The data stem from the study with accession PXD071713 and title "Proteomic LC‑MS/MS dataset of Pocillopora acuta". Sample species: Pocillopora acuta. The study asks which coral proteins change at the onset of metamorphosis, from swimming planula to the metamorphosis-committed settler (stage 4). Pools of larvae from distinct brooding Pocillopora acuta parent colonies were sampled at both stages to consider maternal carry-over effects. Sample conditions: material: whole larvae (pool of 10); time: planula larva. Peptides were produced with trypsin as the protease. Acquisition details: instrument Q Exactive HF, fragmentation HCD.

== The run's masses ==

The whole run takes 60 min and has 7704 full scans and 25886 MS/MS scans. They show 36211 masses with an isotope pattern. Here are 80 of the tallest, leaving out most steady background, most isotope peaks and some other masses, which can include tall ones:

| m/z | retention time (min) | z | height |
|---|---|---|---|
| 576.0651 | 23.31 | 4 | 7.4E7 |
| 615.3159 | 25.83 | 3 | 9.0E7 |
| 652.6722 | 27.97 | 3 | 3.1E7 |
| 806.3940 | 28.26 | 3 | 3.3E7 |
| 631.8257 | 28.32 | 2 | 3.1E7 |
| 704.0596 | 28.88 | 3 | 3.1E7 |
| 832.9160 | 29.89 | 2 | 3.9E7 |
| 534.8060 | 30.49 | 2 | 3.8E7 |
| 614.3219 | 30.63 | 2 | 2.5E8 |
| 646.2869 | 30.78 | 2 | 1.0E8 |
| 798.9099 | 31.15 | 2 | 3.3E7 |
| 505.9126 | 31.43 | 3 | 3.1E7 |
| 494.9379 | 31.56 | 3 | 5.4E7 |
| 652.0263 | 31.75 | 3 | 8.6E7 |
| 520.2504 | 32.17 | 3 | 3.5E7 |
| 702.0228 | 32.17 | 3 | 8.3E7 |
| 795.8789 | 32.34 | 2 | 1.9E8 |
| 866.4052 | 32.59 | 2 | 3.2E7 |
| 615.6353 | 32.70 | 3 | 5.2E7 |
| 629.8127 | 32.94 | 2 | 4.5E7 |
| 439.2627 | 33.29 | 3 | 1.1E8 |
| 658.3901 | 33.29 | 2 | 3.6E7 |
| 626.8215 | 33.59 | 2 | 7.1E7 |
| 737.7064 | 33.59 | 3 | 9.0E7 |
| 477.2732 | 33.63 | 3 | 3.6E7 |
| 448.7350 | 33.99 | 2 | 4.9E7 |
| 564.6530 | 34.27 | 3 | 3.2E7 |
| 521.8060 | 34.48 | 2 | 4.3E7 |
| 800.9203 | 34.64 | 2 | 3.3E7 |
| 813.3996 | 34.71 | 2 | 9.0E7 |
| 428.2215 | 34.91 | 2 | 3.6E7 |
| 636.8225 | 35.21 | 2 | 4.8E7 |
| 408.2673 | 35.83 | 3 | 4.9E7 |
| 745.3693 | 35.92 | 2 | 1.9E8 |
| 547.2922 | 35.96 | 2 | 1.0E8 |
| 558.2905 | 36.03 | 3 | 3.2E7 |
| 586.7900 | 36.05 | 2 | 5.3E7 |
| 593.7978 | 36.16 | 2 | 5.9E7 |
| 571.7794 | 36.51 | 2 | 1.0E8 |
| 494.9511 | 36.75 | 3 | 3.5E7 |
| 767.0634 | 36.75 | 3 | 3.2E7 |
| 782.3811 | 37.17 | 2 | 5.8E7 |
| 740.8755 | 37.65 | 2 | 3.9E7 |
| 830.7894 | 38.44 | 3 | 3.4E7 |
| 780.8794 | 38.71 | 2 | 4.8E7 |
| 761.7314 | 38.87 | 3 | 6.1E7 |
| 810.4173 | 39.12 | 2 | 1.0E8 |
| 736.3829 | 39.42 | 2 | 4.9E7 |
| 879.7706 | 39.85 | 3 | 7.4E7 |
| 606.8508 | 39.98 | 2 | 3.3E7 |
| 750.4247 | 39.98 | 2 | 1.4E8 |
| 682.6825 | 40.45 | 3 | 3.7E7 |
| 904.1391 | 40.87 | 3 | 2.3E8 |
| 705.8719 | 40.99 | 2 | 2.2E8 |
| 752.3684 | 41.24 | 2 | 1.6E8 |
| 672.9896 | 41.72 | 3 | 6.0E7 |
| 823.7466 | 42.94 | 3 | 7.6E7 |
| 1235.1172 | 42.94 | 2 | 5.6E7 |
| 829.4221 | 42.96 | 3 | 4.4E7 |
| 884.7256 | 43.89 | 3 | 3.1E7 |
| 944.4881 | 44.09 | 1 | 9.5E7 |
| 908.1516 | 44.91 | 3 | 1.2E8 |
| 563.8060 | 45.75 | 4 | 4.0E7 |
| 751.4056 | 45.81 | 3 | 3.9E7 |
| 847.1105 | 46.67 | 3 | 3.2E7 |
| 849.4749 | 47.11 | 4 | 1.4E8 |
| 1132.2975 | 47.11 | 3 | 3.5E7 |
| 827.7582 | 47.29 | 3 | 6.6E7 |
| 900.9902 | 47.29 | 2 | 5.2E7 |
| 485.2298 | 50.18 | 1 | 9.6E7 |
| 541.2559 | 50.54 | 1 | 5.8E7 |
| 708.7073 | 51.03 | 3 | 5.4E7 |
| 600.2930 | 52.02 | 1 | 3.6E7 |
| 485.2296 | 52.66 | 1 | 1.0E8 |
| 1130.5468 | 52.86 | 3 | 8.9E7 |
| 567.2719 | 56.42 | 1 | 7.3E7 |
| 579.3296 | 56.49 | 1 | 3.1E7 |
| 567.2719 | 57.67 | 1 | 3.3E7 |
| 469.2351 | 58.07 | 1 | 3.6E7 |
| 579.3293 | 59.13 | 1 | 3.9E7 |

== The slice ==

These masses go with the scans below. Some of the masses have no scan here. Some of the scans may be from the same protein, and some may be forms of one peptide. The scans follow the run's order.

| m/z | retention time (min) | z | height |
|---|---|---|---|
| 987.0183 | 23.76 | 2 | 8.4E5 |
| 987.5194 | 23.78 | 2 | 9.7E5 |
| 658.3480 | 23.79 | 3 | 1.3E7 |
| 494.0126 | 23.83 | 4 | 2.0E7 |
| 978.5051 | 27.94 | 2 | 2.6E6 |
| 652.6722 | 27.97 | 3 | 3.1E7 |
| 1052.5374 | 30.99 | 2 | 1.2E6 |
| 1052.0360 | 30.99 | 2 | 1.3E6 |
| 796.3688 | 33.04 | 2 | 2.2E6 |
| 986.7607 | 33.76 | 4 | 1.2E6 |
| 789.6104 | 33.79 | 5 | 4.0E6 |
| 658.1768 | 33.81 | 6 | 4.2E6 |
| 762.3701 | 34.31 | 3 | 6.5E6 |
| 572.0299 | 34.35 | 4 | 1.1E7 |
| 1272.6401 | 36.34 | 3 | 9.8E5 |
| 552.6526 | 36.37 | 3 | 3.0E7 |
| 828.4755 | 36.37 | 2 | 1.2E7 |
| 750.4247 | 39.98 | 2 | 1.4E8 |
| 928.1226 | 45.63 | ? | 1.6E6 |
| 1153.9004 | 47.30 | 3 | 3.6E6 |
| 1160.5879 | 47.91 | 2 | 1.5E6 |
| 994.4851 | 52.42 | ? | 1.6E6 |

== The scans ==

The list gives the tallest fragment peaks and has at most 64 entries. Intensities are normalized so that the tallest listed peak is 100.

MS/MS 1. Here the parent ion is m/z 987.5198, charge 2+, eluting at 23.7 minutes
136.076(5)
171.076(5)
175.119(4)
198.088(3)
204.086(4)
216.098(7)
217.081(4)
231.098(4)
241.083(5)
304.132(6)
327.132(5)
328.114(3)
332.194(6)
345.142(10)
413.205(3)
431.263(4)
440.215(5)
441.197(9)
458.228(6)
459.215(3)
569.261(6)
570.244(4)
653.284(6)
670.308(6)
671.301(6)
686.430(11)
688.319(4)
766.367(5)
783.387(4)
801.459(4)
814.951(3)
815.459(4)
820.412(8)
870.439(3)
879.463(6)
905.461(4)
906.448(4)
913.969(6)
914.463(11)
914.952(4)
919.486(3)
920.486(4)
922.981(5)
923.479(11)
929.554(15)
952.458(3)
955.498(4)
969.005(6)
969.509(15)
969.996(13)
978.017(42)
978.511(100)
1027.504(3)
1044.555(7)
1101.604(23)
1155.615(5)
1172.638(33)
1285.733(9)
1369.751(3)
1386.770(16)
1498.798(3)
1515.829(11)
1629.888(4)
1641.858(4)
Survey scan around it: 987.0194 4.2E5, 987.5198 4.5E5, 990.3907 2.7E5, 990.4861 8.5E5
Proposed peptide: QSELETIAGDKDRVVNAK with an M+1 precursor
Reliability: very strong, 99%
Fragment annotation:
- 198.088: b2-H2O
- 216.098: b2
- 217.081: internal SE
- 231.098: internal ET
- 327.132: b3-H2O
- 328.114: b3-NH3
- 332.194: y3
- 345.142: b3
- 431.263: y4
- 440.215: b4-H2O
- 441.197: b4-NH3
- 458.228: b4
- 569.261: b5-H2O
- 570.244: b5-NH3
- 670.308: b6-H2O
- 686.430: y6
- 688.319: b6
- 783.387: b7-H2O
- 801.459: y7
- 814.951: y15++
- 815.459: y15++ 13C
- 879.463: y16++
- 905.461: b17-NH3++
- 913.969: b17++
- 914.463: b17++ 13C
- 922.981: y17++
- 923.479: y17++ 13C
- 929.554: y8
- 978.017: prec-H2O++
- 978.511: prec-NH3++
- 1101.604: y10
- 1155.615: y11-NH3
- 1172.638: y11
- 1285.733: y12
- 1369.751: y13-NH3
- 1386.770: y13
- 1498.798: y14-NH3
- 1515.829: y14
- 1641.858: b15

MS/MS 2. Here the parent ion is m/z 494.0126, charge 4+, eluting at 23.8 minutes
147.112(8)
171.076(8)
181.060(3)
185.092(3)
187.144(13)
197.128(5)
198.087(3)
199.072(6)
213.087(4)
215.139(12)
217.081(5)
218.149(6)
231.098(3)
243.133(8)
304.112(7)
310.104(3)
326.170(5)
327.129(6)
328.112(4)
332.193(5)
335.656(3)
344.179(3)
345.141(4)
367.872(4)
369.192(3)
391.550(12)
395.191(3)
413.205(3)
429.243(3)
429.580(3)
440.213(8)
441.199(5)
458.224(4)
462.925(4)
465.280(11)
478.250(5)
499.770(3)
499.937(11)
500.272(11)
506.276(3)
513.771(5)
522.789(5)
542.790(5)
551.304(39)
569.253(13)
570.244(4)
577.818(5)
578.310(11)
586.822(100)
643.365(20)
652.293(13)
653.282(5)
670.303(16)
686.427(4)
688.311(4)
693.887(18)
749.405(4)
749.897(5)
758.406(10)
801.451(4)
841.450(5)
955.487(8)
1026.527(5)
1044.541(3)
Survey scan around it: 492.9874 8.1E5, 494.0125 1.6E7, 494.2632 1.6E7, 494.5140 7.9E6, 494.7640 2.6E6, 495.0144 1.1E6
Proposed peptide: QSELETIAGDKDRVVNAK
Reliability: very strong, 99%
Fragment annotation:
- 147.112: y1
- 187.144: internal TI-CO
- 197.128: internal TI-H2O
- 198.087: b2-H2O
- 199.072: b2-NH3
- 213.087: internal ET-H2O
- 215.139: internal TI
- 217.081: internal SE
- 218.149: y2
- 231.098: internal ET
- 243.133: internal EL
- 326.170: internal LET-H2O
- 327.129: b3-H2O
- 328.112: b3-NH3
- 332.193: y3
- 344.179: internal LET
- 345.141: b3
- 367.872: y10+++
- 391.550: y11+++
- 429.243: y12+++
- 429.580: y12+++ 13C
- 440.213: b4-H2O
- 441.199: b4-NH3
- 458.224: b4
- 462.925: y13+++
- 465.280: y8++
- 522.789: y9++
- 542.790: y10-NH3++
- 551.304: y10++
- 569.253: b5-H2O
- 570.244: b5-NH3
- 577.818: y11-H2O++
- 578.310: y11-NH3++
- 586.822: y11++
- 643.365: y12++
- 670.303: b6-H2O
- 686.427: y6
- 688.311: b6
- 693.887: y13++
- 749.405: y14-H2O++
- 749.897: y14-NH3++
- 758.406: y14++
- 801.451: y7

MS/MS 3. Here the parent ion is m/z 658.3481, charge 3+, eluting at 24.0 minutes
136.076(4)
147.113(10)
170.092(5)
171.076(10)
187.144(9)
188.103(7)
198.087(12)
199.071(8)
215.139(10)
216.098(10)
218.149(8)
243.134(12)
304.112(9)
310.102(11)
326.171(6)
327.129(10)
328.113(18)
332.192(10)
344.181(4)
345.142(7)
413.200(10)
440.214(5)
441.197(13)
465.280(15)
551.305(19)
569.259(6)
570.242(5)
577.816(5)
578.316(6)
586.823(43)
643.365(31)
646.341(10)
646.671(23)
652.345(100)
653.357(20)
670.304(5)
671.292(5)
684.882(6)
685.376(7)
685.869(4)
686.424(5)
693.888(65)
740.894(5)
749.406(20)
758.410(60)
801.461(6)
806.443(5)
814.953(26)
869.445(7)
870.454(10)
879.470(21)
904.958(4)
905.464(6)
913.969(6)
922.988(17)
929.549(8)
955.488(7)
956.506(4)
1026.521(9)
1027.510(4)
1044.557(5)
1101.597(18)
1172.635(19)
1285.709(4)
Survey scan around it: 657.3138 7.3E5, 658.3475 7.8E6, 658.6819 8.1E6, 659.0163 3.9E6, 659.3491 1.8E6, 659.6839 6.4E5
Same neutral mass as scan 2, in a different charge state and at about the same time. Recurring here: that scan's y6, y7, y8++, y10++, y11++, y12++, y13++ and y14++.
Proposed peptide: QSELETIAGDKDRVVNAK
Reliability: very strong, 99%
Fragment annotation:
- 147.113: y1
- 187.144: internal TI-CO
- 188.103: a2
- 198.087: b2-H2O
- 199.071: b2-NH3
- 215.139: internal TI
- 216.098: b2
- 218.149: y2
- 243.134: internal EL
- 326.171: internal LET-H2O
- 327.129: b3-H2O
- 328.113: b3-NH3
- 332.192: y3
- 344.181: internal LET
- 345.142: b3
- 440.214: b4-H2O
- 441.197: b4-NH3
- 465.280: y8++
- 551.305: y10++
- 569.259: b5-H2O
- 570.242: b5-NH3
- 577.816: y11-H2O++
- 578.316: y11-NH3++
- 586.823: y11++
- 643.365: y12++
- 652.345: prec-H2O+++
- 670.304: b6-H2O
- 671.292: b6-NH3
- 684.882: y13-H2O++
- 685.376: y13-NH3++
- 686.424: y6
- 693.888: y13++
- 749.406: y14-H2O++
- 758.410: y14++
- 801.461: y7
- 806.443: y15-NH3++
- 814.953: y15++
- 869.445: b16-H2O++
- 879.470: y16++
- 904.958: b17-H2O++
- 905.464: b17-NH3++
- 913.969: b17++
- 922.988: y17++
- 929.549: y8
- 1101.597: y10
- 1172.635: y11
- 1285.709: y12

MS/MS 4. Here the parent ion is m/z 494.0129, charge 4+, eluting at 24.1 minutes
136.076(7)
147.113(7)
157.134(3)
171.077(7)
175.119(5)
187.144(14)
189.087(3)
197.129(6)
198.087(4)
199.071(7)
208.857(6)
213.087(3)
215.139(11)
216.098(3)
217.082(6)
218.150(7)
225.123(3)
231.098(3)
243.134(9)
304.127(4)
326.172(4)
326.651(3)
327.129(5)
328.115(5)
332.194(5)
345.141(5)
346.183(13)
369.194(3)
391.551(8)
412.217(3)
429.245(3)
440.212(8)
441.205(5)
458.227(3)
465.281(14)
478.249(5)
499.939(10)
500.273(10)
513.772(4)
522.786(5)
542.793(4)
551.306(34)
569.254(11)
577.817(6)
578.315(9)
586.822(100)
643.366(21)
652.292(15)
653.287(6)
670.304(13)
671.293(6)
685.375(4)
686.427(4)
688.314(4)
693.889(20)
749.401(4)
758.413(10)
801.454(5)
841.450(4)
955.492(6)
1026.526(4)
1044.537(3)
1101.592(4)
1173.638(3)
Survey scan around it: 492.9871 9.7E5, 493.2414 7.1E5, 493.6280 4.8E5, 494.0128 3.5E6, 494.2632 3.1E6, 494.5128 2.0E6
Same neutral mass as scan 3, in a different charge state and at about the same time. The peaks in common include that scan's y7, y8++, y10, y10++, y11++, y12++, y13++ and y14++.
Proposed peptide: QSELETIAGDKDRVVNAK
Reliability: very strong, 99%
Fragment annotation:
- 147.113: y1
- 187.144: internal TI-CO
- 189.087: internal SE-CO
- 197.129: internal TI-H2O
- 198.087: b2-H2O
- 199.071: b2-NH3
- 213.087: internal ET-H2O
- 215.139: internal TI
- 216.098: b2
- 217.082: internal SE
- 218.150: y2
- 225.123: internal EL-H2O
- 231.098: internal ET
- 243.134: internal EL
- 327.129: b3-H2O
- 328.115: b3-NH3
- 332.194: y3
- 345.141: b3
- 391.551: y11+++
- 429.245: y12+++
- 440.212: b4-H2O
- 458.227: b4
- 465.281: y8++
- 522.786: y9++
- 542.793: y10-NH3++
- 551.306: y10++
- 569.254: b5-H2O
- 577.817: y11-H2O++
- 578.315: y11-NH3++
- 586.822: y11++
- 643.366: y12++
- 670.304: b6-H2O
- 671.293: b6-NH3
- 685.375: y13-NH3++
- 686.427: y6
- 688.314: b6
- 693.889: y13++
- 749.401: y14-H2O++
- 758.413: y14++
- 801.454: y7
- 1101.592: y10

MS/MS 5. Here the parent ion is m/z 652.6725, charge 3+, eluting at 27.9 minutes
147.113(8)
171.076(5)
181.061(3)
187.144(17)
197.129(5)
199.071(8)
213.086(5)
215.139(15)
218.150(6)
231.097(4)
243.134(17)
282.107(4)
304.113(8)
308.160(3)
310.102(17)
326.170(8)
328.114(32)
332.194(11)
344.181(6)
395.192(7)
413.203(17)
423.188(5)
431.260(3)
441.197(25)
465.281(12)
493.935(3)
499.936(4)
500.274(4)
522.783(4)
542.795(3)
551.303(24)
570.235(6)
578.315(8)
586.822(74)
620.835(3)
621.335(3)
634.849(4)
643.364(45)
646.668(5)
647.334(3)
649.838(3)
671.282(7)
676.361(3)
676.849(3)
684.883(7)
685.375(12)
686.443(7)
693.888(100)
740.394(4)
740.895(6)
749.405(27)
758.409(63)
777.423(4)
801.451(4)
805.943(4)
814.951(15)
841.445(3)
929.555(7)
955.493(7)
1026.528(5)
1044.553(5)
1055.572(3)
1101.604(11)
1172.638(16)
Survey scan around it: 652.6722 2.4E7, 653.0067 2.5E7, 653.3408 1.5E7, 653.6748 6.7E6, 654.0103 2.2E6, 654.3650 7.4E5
Against scan 2, this peptide measures about 17.03 Da lighter. Shared peaks include scan 2's y3, y7, y8++, y10++, y11++, y12++, y13++ and y14++. Moved by the same mass: scan 2's b3 to 328.114, b4 to 441.197, b6 to 671.282.
Proposed peptide: [-17.0265]-QSELETIAGDKDRVVNAK
Reliability: very strong, 99%
Fragment annotation:
- 147.113: y1
- 171.076: a2
- 181.061: b2-H2O
- 187.144: internal TI-CO
- 197.129: internal TI-H2O
- 199.071: b2
- 213.086: internal ET-H2O
- 215.139: internal TI
- 218.150: y2
- 231.097: internal ET
- 243.134: internal EL
- 310.102: b3-H2O
- 326.170: internal LET-H2O
- 328.114: b3
- 332.194: y3
- 344.181: internal LET
- 413.203: a4
- 423.188: b4-H2O
- 431.260: y4
- 441.197: b4
- 465.281: y8++
- 542.795: y10-NH3++
- 551.303: y10++
- 570.235: b5
- 578.315: y11-NH3++
- 586.822: y11++
- 634.849: y12-NH3++
- 643.364: y12++
- 646.668: prec-H2O+++
- 671.282: b6
- 684.883: y13-H2O++
- 685.375: y13-NH3++
- 693.888: y13++
- 749.405: y14-H2O++
- 758.409: y14++
- 801.451: y7
- 805.943: y15-H2O++
- 814.951: y15++
- 929.555: y8
- 1101.604: y10
- 1172.638: y11

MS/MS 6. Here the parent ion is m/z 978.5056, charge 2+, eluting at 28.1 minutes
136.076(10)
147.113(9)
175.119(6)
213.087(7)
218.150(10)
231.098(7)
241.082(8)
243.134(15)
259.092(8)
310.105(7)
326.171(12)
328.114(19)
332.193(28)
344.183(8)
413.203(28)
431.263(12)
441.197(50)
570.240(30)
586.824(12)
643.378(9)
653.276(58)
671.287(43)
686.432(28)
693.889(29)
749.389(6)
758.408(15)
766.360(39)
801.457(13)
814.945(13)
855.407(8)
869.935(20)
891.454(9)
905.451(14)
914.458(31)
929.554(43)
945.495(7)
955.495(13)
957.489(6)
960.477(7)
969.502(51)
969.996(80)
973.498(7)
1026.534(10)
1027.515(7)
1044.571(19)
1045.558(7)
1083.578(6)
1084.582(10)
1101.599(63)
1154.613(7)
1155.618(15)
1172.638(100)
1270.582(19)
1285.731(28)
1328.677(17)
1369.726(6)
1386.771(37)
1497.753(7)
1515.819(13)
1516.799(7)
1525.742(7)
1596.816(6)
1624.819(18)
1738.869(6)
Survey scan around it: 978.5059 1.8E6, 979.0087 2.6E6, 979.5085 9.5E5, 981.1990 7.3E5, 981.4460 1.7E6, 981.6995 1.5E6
Same neutral mass as scan 5, in a different charge state and at about the same time. Recurring here: scan 5's y7, y8, y10, y11, y11++, y13++, y14++ and y15++.
Proposed peptide: [-17.0265]-QSELETIAGDKDRVVNAK
Reliability: very strong, 99%
Fragment annotation:
- 147.113: y1
- 213.087: internal ET-H2O
- 218.150: y2
- 231.098: internal ET
- 243.134: internal EL
- 310.105: b3-H2O
- 326.171: internal LET-H2O
- 328.114: b3
- 332.193: y3
- 344.183: internal LET
- 413.203: a4
- 431.263: y4
- 441.197: b4
- 570.240: b5
- 586.824: y11++
- 653.276: b6-H2O
- 671.287: b6
- 686.432: y6
- 693.889: y13++
- 758.408: y14++
- 766.360: b7-H2O
- 801.457: y7
- 814.945: y15++
- 855.407: b8
- 869.935: b16++
- 905.451: b17++
- 929.554: y8
- 969.502: prec-H2O++
- 969.996: prec-NH3++
- 1044.571: y9
- 1083.578: y10-H2O
- 1084.582: y10-NH3
- 1101.599: y10
- 1155.618: y11-NH3
- 1172.638: y11
- 1270.582: b12
- 1285.731: y12
- 1386.771: y13
- 1497.753: a14
- 1515.819: y14
- 1525.742: b14
- 1596.816: a15
- 1624.819: b15
- 1738.869: b16

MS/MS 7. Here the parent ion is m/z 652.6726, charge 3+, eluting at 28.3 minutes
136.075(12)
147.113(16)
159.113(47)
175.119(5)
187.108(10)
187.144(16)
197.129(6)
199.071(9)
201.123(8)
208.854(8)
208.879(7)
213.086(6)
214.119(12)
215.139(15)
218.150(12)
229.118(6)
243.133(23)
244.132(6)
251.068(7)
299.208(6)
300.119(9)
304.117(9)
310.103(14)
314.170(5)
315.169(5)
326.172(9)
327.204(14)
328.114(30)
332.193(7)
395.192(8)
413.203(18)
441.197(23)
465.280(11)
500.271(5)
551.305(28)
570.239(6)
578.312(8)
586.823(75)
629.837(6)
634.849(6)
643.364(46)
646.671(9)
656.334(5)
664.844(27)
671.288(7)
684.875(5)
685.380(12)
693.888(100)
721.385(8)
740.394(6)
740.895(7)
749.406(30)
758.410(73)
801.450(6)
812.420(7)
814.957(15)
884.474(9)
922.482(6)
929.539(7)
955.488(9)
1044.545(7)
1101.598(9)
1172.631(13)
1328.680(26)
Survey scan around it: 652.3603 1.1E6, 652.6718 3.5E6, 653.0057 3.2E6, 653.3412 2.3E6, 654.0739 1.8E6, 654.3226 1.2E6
The same precursor as scan 5 and at about the same time. Shared peaks include scan 5's y10, y10++, y11, y11++, y12++, y13++, y14++ and y15++.
Proposed peptide: [-17.0265]-QSELETIAGDKDRVVNAK
Reliability: very strong, 99%
Fragment annotation:
- 147.113: y1
- 187.144: internal TI-CO
- 197.129: internal TI-H2O
- 199.071: b2
- 201.123: y2-NH3
- 214.119: internal VN
- 215.139: internal TI
- 218.150: y2
- 243.133: internal EL
- 300.119: a3
- 310.103: b3-H2O
- 315.169: y3-NH3
- 328.114: b3
- 332.193: y3
- 413.203: a4
- 441.197: b4
- 465.280: y8++
- 551.305: y10++
- 570.239: b5
- 578.312: y11-NH3++
- 586.823: y11++
- 634.849: y12-NH3++
- 643.364: y12++
- 646.671: prec-H2O+++
- 671.288: b6
- 685.380: y13-NH3++
- 693.888: y13++
- 749.406: y14-H2O++
- 758.410: y14++
- 801.450: y7
- 814.957: y15++
- 1101.598: y10
- 1172.631: y11

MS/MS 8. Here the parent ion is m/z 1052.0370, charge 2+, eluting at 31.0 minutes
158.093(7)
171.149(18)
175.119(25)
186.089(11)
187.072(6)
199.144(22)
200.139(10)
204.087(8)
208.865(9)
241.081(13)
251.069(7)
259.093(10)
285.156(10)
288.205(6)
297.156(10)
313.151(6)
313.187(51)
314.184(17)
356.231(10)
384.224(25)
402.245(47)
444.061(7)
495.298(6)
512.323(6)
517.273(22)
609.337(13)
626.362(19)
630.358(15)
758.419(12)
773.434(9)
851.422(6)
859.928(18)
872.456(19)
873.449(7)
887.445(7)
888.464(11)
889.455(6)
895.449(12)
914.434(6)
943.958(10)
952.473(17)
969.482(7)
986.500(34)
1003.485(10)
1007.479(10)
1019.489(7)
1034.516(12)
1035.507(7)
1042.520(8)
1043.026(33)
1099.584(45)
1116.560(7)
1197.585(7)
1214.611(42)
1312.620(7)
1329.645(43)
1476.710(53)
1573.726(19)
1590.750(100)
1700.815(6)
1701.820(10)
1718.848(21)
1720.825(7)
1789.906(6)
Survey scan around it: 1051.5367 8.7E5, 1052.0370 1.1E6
Proposed peptide: VVNAKNFDDLNNQLDDIR
Reliability: strong, 90%
Fragment annotation:
- 158.093: y1-NH3
- 171.149: a2
- 175.119: y1
- 199.144: b2
- 285.156: internal VNA
- 288.205: y2
- 313.187: b3
- 314.184: internal NAK
- 356.231: a4
- 384.224: b4
- 495.298: b5-NH3
- 512.323: b5
- 609.337: b6-NH3
- 626.362: b6
- 773.434: b7
- 851.422: y14-H2O++
- 873.449: y7
- 888.464: b8
- 943.958: y16-H2O++
- 969.482: y8-H2O
- 1003.485: b9
- 1043.026: prec-H2O++
- 1116.560: b10
- 1197.585: y10-H2O
- 1312.620: y11-H2O
- 1573.726: y13-H2O
- 1700.815: b15
- 1701.820: y14-H2O

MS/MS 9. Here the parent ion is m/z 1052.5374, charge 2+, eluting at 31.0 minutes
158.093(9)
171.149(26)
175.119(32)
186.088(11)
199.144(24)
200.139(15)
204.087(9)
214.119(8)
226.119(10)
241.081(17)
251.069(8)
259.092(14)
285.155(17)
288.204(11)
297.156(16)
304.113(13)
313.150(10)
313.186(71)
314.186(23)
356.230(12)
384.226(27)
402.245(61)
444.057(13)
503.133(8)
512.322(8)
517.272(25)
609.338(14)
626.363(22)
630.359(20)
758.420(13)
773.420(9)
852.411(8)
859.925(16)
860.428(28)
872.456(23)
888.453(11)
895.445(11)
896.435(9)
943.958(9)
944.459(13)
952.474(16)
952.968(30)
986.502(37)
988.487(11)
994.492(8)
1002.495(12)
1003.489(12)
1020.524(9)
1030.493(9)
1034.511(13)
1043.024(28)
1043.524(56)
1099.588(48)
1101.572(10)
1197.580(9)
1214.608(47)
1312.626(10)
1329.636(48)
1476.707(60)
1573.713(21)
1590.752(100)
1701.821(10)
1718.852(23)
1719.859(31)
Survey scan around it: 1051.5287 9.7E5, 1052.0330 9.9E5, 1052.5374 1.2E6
Proposed peptide: VVNAKNFDDLNNQLDDIR with an M+1 precursor
Reliability: strong, 90%
Fragment annotation:
- 158.093: y1-NH3
- 171.149: a2
- 175.119: y1
- 199.144: b2
- 285.155: internal VNA
- 288.204: y2
- 313.186: b3
- 314.186: internal NAK
- 356.230: a4
- 384.226: b4
- 512.322: b5
- 609.338: b6-NH3
- 626.363: b6
- 773.420: b7
- 860.428: y14++
- 888.453: b8
- 943.958: y16-H2O++
- 944.459: y16-NH3++
- 952.968: y16++
- 1002.495: y17++
- 1003.489: b9
- 1043.024: prec-H2O++
- 1043.524: prec-NH3++
- 1197.580: y10-H2O
- 1312.626: y11-H2O
- 1573.713: y13-H2O
- 1701.821: y14-H2O
- 1719.859: y14

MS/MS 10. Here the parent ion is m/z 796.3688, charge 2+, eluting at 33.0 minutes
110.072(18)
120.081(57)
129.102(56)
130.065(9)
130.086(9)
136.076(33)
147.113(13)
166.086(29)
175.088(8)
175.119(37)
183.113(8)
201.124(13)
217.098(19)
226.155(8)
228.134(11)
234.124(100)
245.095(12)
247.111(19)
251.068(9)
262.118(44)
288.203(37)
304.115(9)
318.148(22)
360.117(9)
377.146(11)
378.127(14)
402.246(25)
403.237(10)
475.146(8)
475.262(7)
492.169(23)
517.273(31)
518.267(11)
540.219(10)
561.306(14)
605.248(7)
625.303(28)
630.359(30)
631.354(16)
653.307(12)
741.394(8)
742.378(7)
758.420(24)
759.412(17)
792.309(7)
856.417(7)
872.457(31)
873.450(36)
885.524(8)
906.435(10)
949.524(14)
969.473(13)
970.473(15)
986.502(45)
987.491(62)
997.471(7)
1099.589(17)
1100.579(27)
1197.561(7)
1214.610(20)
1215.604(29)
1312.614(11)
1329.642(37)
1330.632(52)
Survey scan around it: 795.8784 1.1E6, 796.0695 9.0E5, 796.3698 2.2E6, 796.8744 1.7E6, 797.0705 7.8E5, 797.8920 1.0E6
Relative to scan 8, the neutral mass is about 511.34 Da lighter. Shared peaks include scan 8's y1, y2 and y7.
Proposed peptide: NFDDLNNQLDDIR
Reliability: very strong, 99%
Fragment annotation:
- 120.081: F immonium
- 175.119: y1
- 228.134: internal LN
- 234.124: a2
- 245.095: b2-NH3
- 262.118: b2
- 288.203: y2
- 360.117: b3-NH3
- 377.146: b3
- 403.237: y3
- 475.146: b4-NH3
- 492.169: b4
- 518.267: y4
- 605.248: b5
- 631.354: y5
- 741.394: y6-H2O
- 742.378: y6-NH3
- 759.412: y6
- 856.417: y7-NH3
- 873.450: y7
- 969.473: y8-H2O
- 970.473: y8-NH3
- 987.491: y8
- 1100.579: y9
- 1215.604: y10
- 1312.614: y11-H2O
- 1330.632: y11

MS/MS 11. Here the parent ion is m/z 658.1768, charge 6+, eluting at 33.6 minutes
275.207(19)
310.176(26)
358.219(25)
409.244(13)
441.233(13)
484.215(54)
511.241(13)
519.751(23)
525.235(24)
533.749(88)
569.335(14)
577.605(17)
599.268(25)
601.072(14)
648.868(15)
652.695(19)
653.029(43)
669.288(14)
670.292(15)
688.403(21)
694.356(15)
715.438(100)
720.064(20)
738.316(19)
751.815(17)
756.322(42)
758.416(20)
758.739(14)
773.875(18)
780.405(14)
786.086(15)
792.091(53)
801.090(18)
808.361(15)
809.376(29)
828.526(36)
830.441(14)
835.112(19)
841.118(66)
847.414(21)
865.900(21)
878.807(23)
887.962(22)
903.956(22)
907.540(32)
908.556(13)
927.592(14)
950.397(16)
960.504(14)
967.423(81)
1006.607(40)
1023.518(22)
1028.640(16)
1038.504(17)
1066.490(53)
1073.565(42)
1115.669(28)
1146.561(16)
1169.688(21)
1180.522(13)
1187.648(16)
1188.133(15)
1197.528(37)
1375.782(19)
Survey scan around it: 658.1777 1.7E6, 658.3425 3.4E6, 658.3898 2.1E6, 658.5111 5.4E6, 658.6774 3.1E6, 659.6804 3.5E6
Proposed peptide: NGDRPESPNVMIIFTDGGTHKSSKPYSTVLPTLEKK
Reliability: strong, 90%
Fragment annotation:
- 275.207: y2
- 358.219: y6++
- 441.233: internal PTLE
- 484.215: b9++
- 525.235: b10-NH3++
- 533.749: b10++
- 599.268: b11++
- 669.288: b6
- 688.403: y12++
- 715.438: y6
- 720.064: y20+++
- 738.316: b7-H2O
- 756.322: b7
- 758.416: y21+++
- 792.091: y22+++
- 828.526: y7
- 841.118: y23+++
- 878.807: y24+++
- 927.592: y8
- 950.397: b9-NH3
- 967.423: b9
- 1028.640: y9
- 1066.490: b10
- 1115.669: y10
- 1180.522: b11-NH3
- 1187.648: y22++
- 1197.528: b11
- 1375.782: y12

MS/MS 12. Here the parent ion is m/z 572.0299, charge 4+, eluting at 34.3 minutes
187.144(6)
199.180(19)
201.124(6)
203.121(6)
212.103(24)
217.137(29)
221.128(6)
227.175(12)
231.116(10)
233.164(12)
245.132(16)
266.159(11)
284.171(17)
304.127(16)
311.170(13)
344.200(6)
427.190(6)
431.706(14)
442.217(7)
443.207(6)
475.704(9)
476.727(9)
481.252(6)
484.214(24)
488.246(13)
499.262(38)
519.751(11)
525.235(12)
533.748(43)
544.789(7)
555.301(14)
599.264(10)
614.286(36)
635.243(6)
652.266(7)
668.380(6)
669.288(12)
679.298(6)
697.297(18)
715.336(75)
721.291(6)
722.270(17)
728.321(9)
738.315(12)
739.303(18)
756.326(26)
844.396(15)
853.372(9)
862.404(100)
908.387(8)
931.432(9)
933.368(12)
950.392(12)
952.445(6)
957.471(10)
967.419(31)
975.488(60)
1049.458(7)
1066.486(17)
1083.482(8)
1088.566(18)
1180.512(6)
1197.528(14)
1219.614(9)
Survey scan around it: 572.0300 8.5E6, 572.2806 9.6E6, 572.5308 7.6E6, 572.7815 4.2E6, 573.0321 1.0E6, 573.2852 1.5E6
Against scan 11, the neutral mass is about 1658.93 Da lighter. Shared peaks include that scan's b6, b7, b9, b9++, b10, b10++, b11 and b11++.
Proposed peptide: NGDRPESPNVMIIFTDGGTHK
Reliability: very strong, 99%
Fragment annotation:
- 199.180: internal II-CO
- 203.121: internal VM-CO
- 212.103: internal PN
- 217.137: internal MI-CO
- 227.175: internal II
- 231.116: internal VM
- 245.132: internal MI
- 266.159: y2-H2O
- 284.171: y2
- 311.170: internal PNV
- 344.200: internal VMI
- 427.190: b8++
- 431.706: y8++
- 475.704: b9-NH3++
- 481.252: y5-H2O
- 484.214: b9++
- 488.246: y9++
- 499.262: y5
- 525.235: b10-NH3++
- 533.748: b10++
- 544.789: y10++
- 599.264: b11++
- 614.286: y6
- 652.266: b6-NH3
- 668.380: internal PNVMII
- 669.288: b6
- 715.336: y7
- 738.315: b7-H2O
- 739.303: b7-NH3
- 756.326: b7
- 844.396: y8-H2O
- 853.372: b8
- 862.404: y8
- 950.392: b9-NH3
- 957.471: y9-H2O
- 967.419: b9
- 975.488: y9
- 1049.458: b10-NH3
- 1066.486: b10
- 1088.566: y10
- 1180.512: b11-NH3
- 1197.528: b11
- 1219.614: y11

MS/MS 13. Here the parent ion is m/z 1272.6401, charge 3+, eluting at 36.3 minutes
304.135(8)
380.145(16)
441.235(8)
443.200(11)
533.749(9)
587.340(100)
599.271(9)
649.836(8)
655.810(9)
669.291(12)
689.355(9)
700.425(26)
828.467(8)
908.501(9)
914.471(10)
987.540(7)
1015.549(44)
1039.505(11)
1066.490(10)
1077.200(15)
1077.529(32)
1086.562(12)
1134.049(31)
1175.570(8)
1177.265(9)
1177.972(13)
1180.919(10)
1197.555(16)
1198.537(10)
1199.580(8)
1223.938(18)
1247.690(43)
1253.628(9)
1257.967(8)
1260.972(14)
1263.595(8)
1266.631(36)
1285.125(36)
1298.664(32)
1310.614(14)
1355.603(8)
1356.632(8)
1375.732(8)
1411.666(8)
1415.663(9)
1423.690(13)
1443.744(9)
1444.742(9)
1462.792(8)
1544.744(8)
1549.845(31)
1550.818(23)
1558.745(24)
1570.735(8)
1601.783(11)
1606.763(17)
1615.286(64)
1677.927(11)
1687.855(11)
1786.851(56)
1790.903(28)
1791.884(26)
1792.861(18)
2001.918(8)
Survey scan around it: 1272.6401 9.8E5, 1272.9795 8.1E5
Against scan 11, this peptide measures about 128.12 Da lighter. Recurring here: that scan's b6, b10, b10++ and b11++. Shifted by that mass: scan 11's y12 to 1247.690 (y11 here).
Proposed peptide: NGDRPESPNVMIIFTDGGTHKSSKPYSTVLPTLEK
Reliability: strong, 90%
Fragment annotation:
- 441.235: internal PTLE
- 443.200: b4
- 533.749: b10++
- 587.340: y5
- 599.271: b11++
- 655.810: b12++
- 669.291: b6
- 700.425: y6
- 1015.549: y19++
- 1066.490: b10
- 1134.049: b21++
- 1247.690: y11
- 1266.631: prec-H2O+++
- 1285.125: b24++
- 1310.614: b12
- 1375.732: y25++
- 1423.690: b13
- 1462.792: y13
- 1549.845: y14
- 1558.745: b29++
- 1606.763: b30-NH3++
- 1615.286: b30++
- 1677.927: y15
- 1786.851: b16
- 2001.918: b19

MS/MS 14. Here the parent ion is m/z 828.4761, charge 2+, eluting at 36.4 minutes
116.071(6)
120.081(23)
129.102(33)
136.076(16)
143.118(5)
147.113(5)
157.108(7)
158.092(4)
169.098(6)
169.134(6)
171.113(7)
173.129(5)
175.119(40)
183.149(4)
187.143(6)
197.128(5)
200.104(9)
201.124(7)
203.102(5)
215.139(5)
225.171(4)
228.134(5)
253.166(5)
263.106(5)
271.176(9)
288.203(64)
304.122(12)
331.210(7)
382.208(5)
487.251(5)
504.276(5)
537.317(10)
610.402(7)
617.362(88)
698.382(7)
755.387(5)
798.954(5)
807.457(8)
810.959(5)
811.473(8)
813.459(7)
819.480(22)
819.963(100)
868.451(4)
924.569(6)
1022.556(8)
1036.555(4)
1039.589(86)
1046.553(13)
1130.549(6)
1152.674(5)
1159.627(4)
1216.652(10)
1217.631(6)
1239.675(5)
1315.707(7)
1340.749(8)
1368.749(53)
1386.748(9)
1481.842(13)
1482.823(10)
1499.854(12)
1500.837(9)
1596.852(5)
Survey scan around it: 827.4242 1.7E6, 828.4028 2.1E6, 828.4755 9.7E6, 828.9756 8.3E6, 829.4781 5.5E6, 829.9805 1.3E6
Proposed peptide: RIAVGIGSGIDISELR
Reliability: very strong, 99%
Fragment annotation:
- 143.118: internal AV-CO
- 157.108: y1-H2O
- 158.092: y1-NH3
- 171.113: internal AV
- 173.129: internal IS-CO
- 175.119: y1
- 201.124: internal IS
- 228.134: internal AVG
- 253.166: b2-NH3
- 271.176: y2-NH3
- 288.203: y2
- 487.251: y4-NH3
- 504.276: y4
- 610.402: b6
- 617.362: y5
- 811.473: b9
- 819.480: prec-H2O++
- 819.963: prec-NH3++
- 924.569: b10
- 1022.556: b11-NH3
- 1039.589: b11
- 1046.553: y10
- 1152.674: b12
- 1159.627: y11
- 1216.652: y12
- 1315.707: y13
- 1340.749: a14
- 1368.749: b14
- 1386.748: y14
- 1481.842: b15
- 1482.823: y15-NH3
- 1499.854: y15

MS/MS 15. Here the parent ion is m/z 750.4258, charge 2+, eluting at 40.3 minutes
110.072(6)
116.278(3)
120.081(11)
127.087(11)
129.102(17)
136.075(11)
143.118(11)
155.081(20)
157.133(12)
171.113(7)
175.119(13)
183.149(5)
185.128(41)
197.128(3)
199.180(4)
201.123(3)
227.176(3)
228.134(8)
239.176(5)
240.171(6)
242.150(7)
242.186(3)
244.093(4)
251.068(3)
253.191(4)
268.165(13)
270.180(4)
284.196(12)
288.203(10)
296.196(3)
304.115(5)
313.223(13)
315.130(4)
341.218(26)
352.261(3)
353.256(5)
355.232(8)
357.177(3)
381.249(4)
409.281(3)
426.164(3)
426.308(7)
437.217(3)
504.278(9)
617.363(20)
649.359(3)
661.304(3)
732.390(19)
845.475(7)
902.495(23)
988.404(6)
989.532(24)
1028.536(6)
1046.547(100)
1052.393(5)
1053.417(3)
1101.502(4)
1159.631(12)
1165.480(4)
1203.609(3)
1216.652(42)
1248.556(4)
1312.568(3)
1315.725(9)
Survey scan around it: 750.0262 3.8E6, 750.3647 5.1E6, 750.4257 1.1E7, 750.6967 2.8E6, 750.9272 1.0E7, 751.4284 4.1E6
Against scan 14, this peptide measures about 156.10 Da lighter. Shared peaks include scan 14's y1, y2, y4, y5, y10, y11, y12 and y13.
Proposed peptide: IAVGIGSGIDISELR
Reliability: very strong, 99%
Fragment annotation:
- 143.118: internal AV-CO
- 157.133: a2
- 171.113: internal AV
- 175.119: y1
- 185.128: b2
- 201.123: internal IS
- 228.134: internal AVG
- 270.180: internal VGI
- 284.196: b3
- 288.203: y2
- 313.223: a4
- 341.218: b4
- 504.278: y4
- 617.363: y5
- 649.359: y13-H2O++
- 732.390: y6
- 845.475: y7
- 902.495: y8
- 989.532: y9
- 1028.536: y10-H2O
- 1046.547: y10
- 1159.631: y11
- 1216.652: y12
- 1315.725: y13
Probably mixed in: GPILLQDAQFLDEM[+15.9949]SHFDR, charge 3, m/z 750.03; its peaks: b2 155.081, b3 268.165, b4 381.249, y3 437.217, y5 661.304, y10 1312.568

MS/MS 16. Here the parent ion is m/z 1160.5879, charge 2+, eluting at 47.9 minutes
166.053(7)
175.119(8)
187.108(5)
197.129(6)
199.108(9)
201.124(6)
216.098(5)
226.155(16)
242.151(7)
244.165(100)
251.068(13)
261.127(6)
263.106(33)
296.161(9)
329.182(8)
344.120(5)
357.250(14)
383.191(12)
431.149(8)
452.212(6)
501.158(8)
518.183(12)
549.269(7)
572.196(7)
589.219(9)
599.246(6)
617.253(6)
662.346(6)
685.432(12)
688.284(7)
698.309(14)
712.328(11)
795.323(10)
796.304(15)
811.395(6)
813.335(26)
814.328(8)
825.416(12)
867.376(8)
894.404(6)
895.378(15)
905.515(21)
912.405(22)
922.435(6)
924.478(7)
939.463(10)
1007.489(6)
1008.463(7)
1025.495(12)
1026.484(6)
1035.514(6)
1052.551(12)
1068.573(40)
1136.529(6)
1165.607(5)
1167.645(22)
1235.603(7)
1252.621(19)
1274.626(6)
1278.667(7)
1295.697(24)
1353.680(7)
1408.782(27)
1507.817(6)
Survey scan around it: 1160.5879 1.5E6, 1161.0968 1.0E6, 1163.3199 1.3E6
Proposed peptide: [-17.0265]-QIASSNNDVLQVYGYSQLIPK
Reliability: strong, 90%
Fragment annotation:
- 197.129: a2
- 216.098: internal SQ
- 226.155: y2-H2O
- 242.151: internal LQ
- 244.165: y2
- 296.161: b3
- 329.182: internal SQL
- 344.120: internal NND
- 357.250: y3
- 383.191: b4
- 431.149: internal SNND
- 452.212: b5-H2O
- 685.432: y6
- 698.309: b7
- 795.323: b8-H2O
- 796.304: b8-NH3
- 813.335: b8
- 894.404: b9-H2O
- 895.378: b9-NH3
- 905.515: y8
- 912.405: b9
- 1007.489: b10-H2O
- 1008.463: b10-NH3
- 1025.495: b10
- 1068.573: y9
- 1136.529: b11-NH3
- 1167.645: y10
- 1235.603: b12-NH3
- 1252.621: b12
- 1278.667: y11-NH3
- 1295.697: y11
- 1408.782: y12

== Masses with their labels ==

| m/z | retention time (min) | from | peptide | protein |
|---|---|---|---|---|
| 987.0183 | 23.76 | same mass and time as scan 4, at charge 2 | QSELETIAGDKDRVVNAK | VWFA domain-containing protein (A0AAU9WQ06) |
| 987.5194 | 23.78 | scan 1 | QSELETIAGDKDRVVNAK with an M+1 precursor | VWFA domain-containing protein (A0AAU9WQ06) |
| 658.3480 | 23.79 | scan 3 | QSELETIAGDKDRVVNAK | VWFA domain-containing protein (A0AAU9WQ06) |
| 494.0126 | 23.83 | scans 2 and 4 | QSELETIAGDKDRVVNAK | VWFA domain-containing protein (A0AAU9WQ06) |
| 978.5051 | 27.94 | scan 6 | [-17.0265]-QSELETIAGDKDRVVNAK | VWFA domain-containing protein (A0AAU9WQ06) |
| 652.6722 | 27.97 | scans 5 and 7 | [-17.0265]-QSELETIAGDKDRVVNAK | VWFA domain-containing protein (A0AAU9WQ06) |
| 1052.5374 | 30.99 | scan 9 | VVNAKNFDDLNNQLDDIR with an M+1 precursor | VWFA domain-containing protein (A0AAU9WQ06) |
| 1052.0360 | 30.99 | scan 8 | VVNAKNFDDLNNQLDDIR | VWFA domain-containing protein (A0AAU9WQ06) |
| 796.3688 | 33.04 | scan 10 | NFDDLNNQLDDIR | VWFA domain-containing protein (A0AAU9WQ06) |
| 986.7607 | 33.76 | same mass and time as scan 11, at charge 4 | NGDRPESPNVMIIFTDGGTHKSSKPYSTVLPTLEKK | VWFA domain-containing protein (A0AAU9WQ06) |
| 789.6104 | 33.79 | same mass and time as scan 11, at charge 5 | NGDRPESPNVMIIFTDGGTHKSSKPYSTVLPTLEKK | VWFA domain-containing protein (A0AAU9WQ06) |
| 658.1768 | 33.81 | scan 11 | NGDRPESPNVMIIFTDGGTHKSSKPYSTVLPTLEKK | VWFA domain-containing protein (A0AAU9WQ06) |
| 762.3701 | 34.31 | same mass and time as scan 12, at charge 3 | NGDRPESPNVMIIFTDGGTHK | VWFA domain-containing protein (A0AAU9WQ06) |
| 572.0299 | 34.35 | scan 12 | NGDRPESPNVMIIFTDGGTHK | VWFA domain-containing protein (A0AAU9WQ06) |
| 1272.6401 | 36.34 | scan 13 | NGDRPESPNVMIIFTDGGTHKSSKPYSTVLPTLEK | VWFA domain-containing protein (A0AAU9WQ06) |
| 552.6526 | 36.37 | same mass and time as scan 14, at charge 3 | RIAVGIGSGIDISELR | VWFA domain-containing protein (A0AAU9WQ06) |
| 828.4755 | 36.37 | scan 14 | RIAVGIGSGIDISELR | VWFA domain-containing protein (A0AAU9WQ06) |
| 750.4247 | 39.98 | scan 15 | IAVGIGSGIDISELR | VWFA domain-containing protein (A0AAU9WQ06) |
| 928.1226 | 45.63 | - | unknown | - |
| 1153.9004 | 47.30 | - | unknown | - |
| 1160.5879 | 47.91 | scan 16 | [-17.0265]-QIASSNNDVLQVYGYSQLIPK | VWFA domain-containing protein (A0AAU9WQ06) |
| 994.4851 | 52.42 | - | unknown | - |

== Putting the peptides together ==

- Scans 1, 2, 3, 4, 5, 6, 7, 8, 9, 10, 11, 12, 13, 14, 15 and 16: 9 peptides of VWFA domain-containing protein (PMEA_00009234, A0AAU9WQ06, Pocillopora meandrina). These scans cover residues 122-157, 172-202 and 763-799 of its 1151 residues.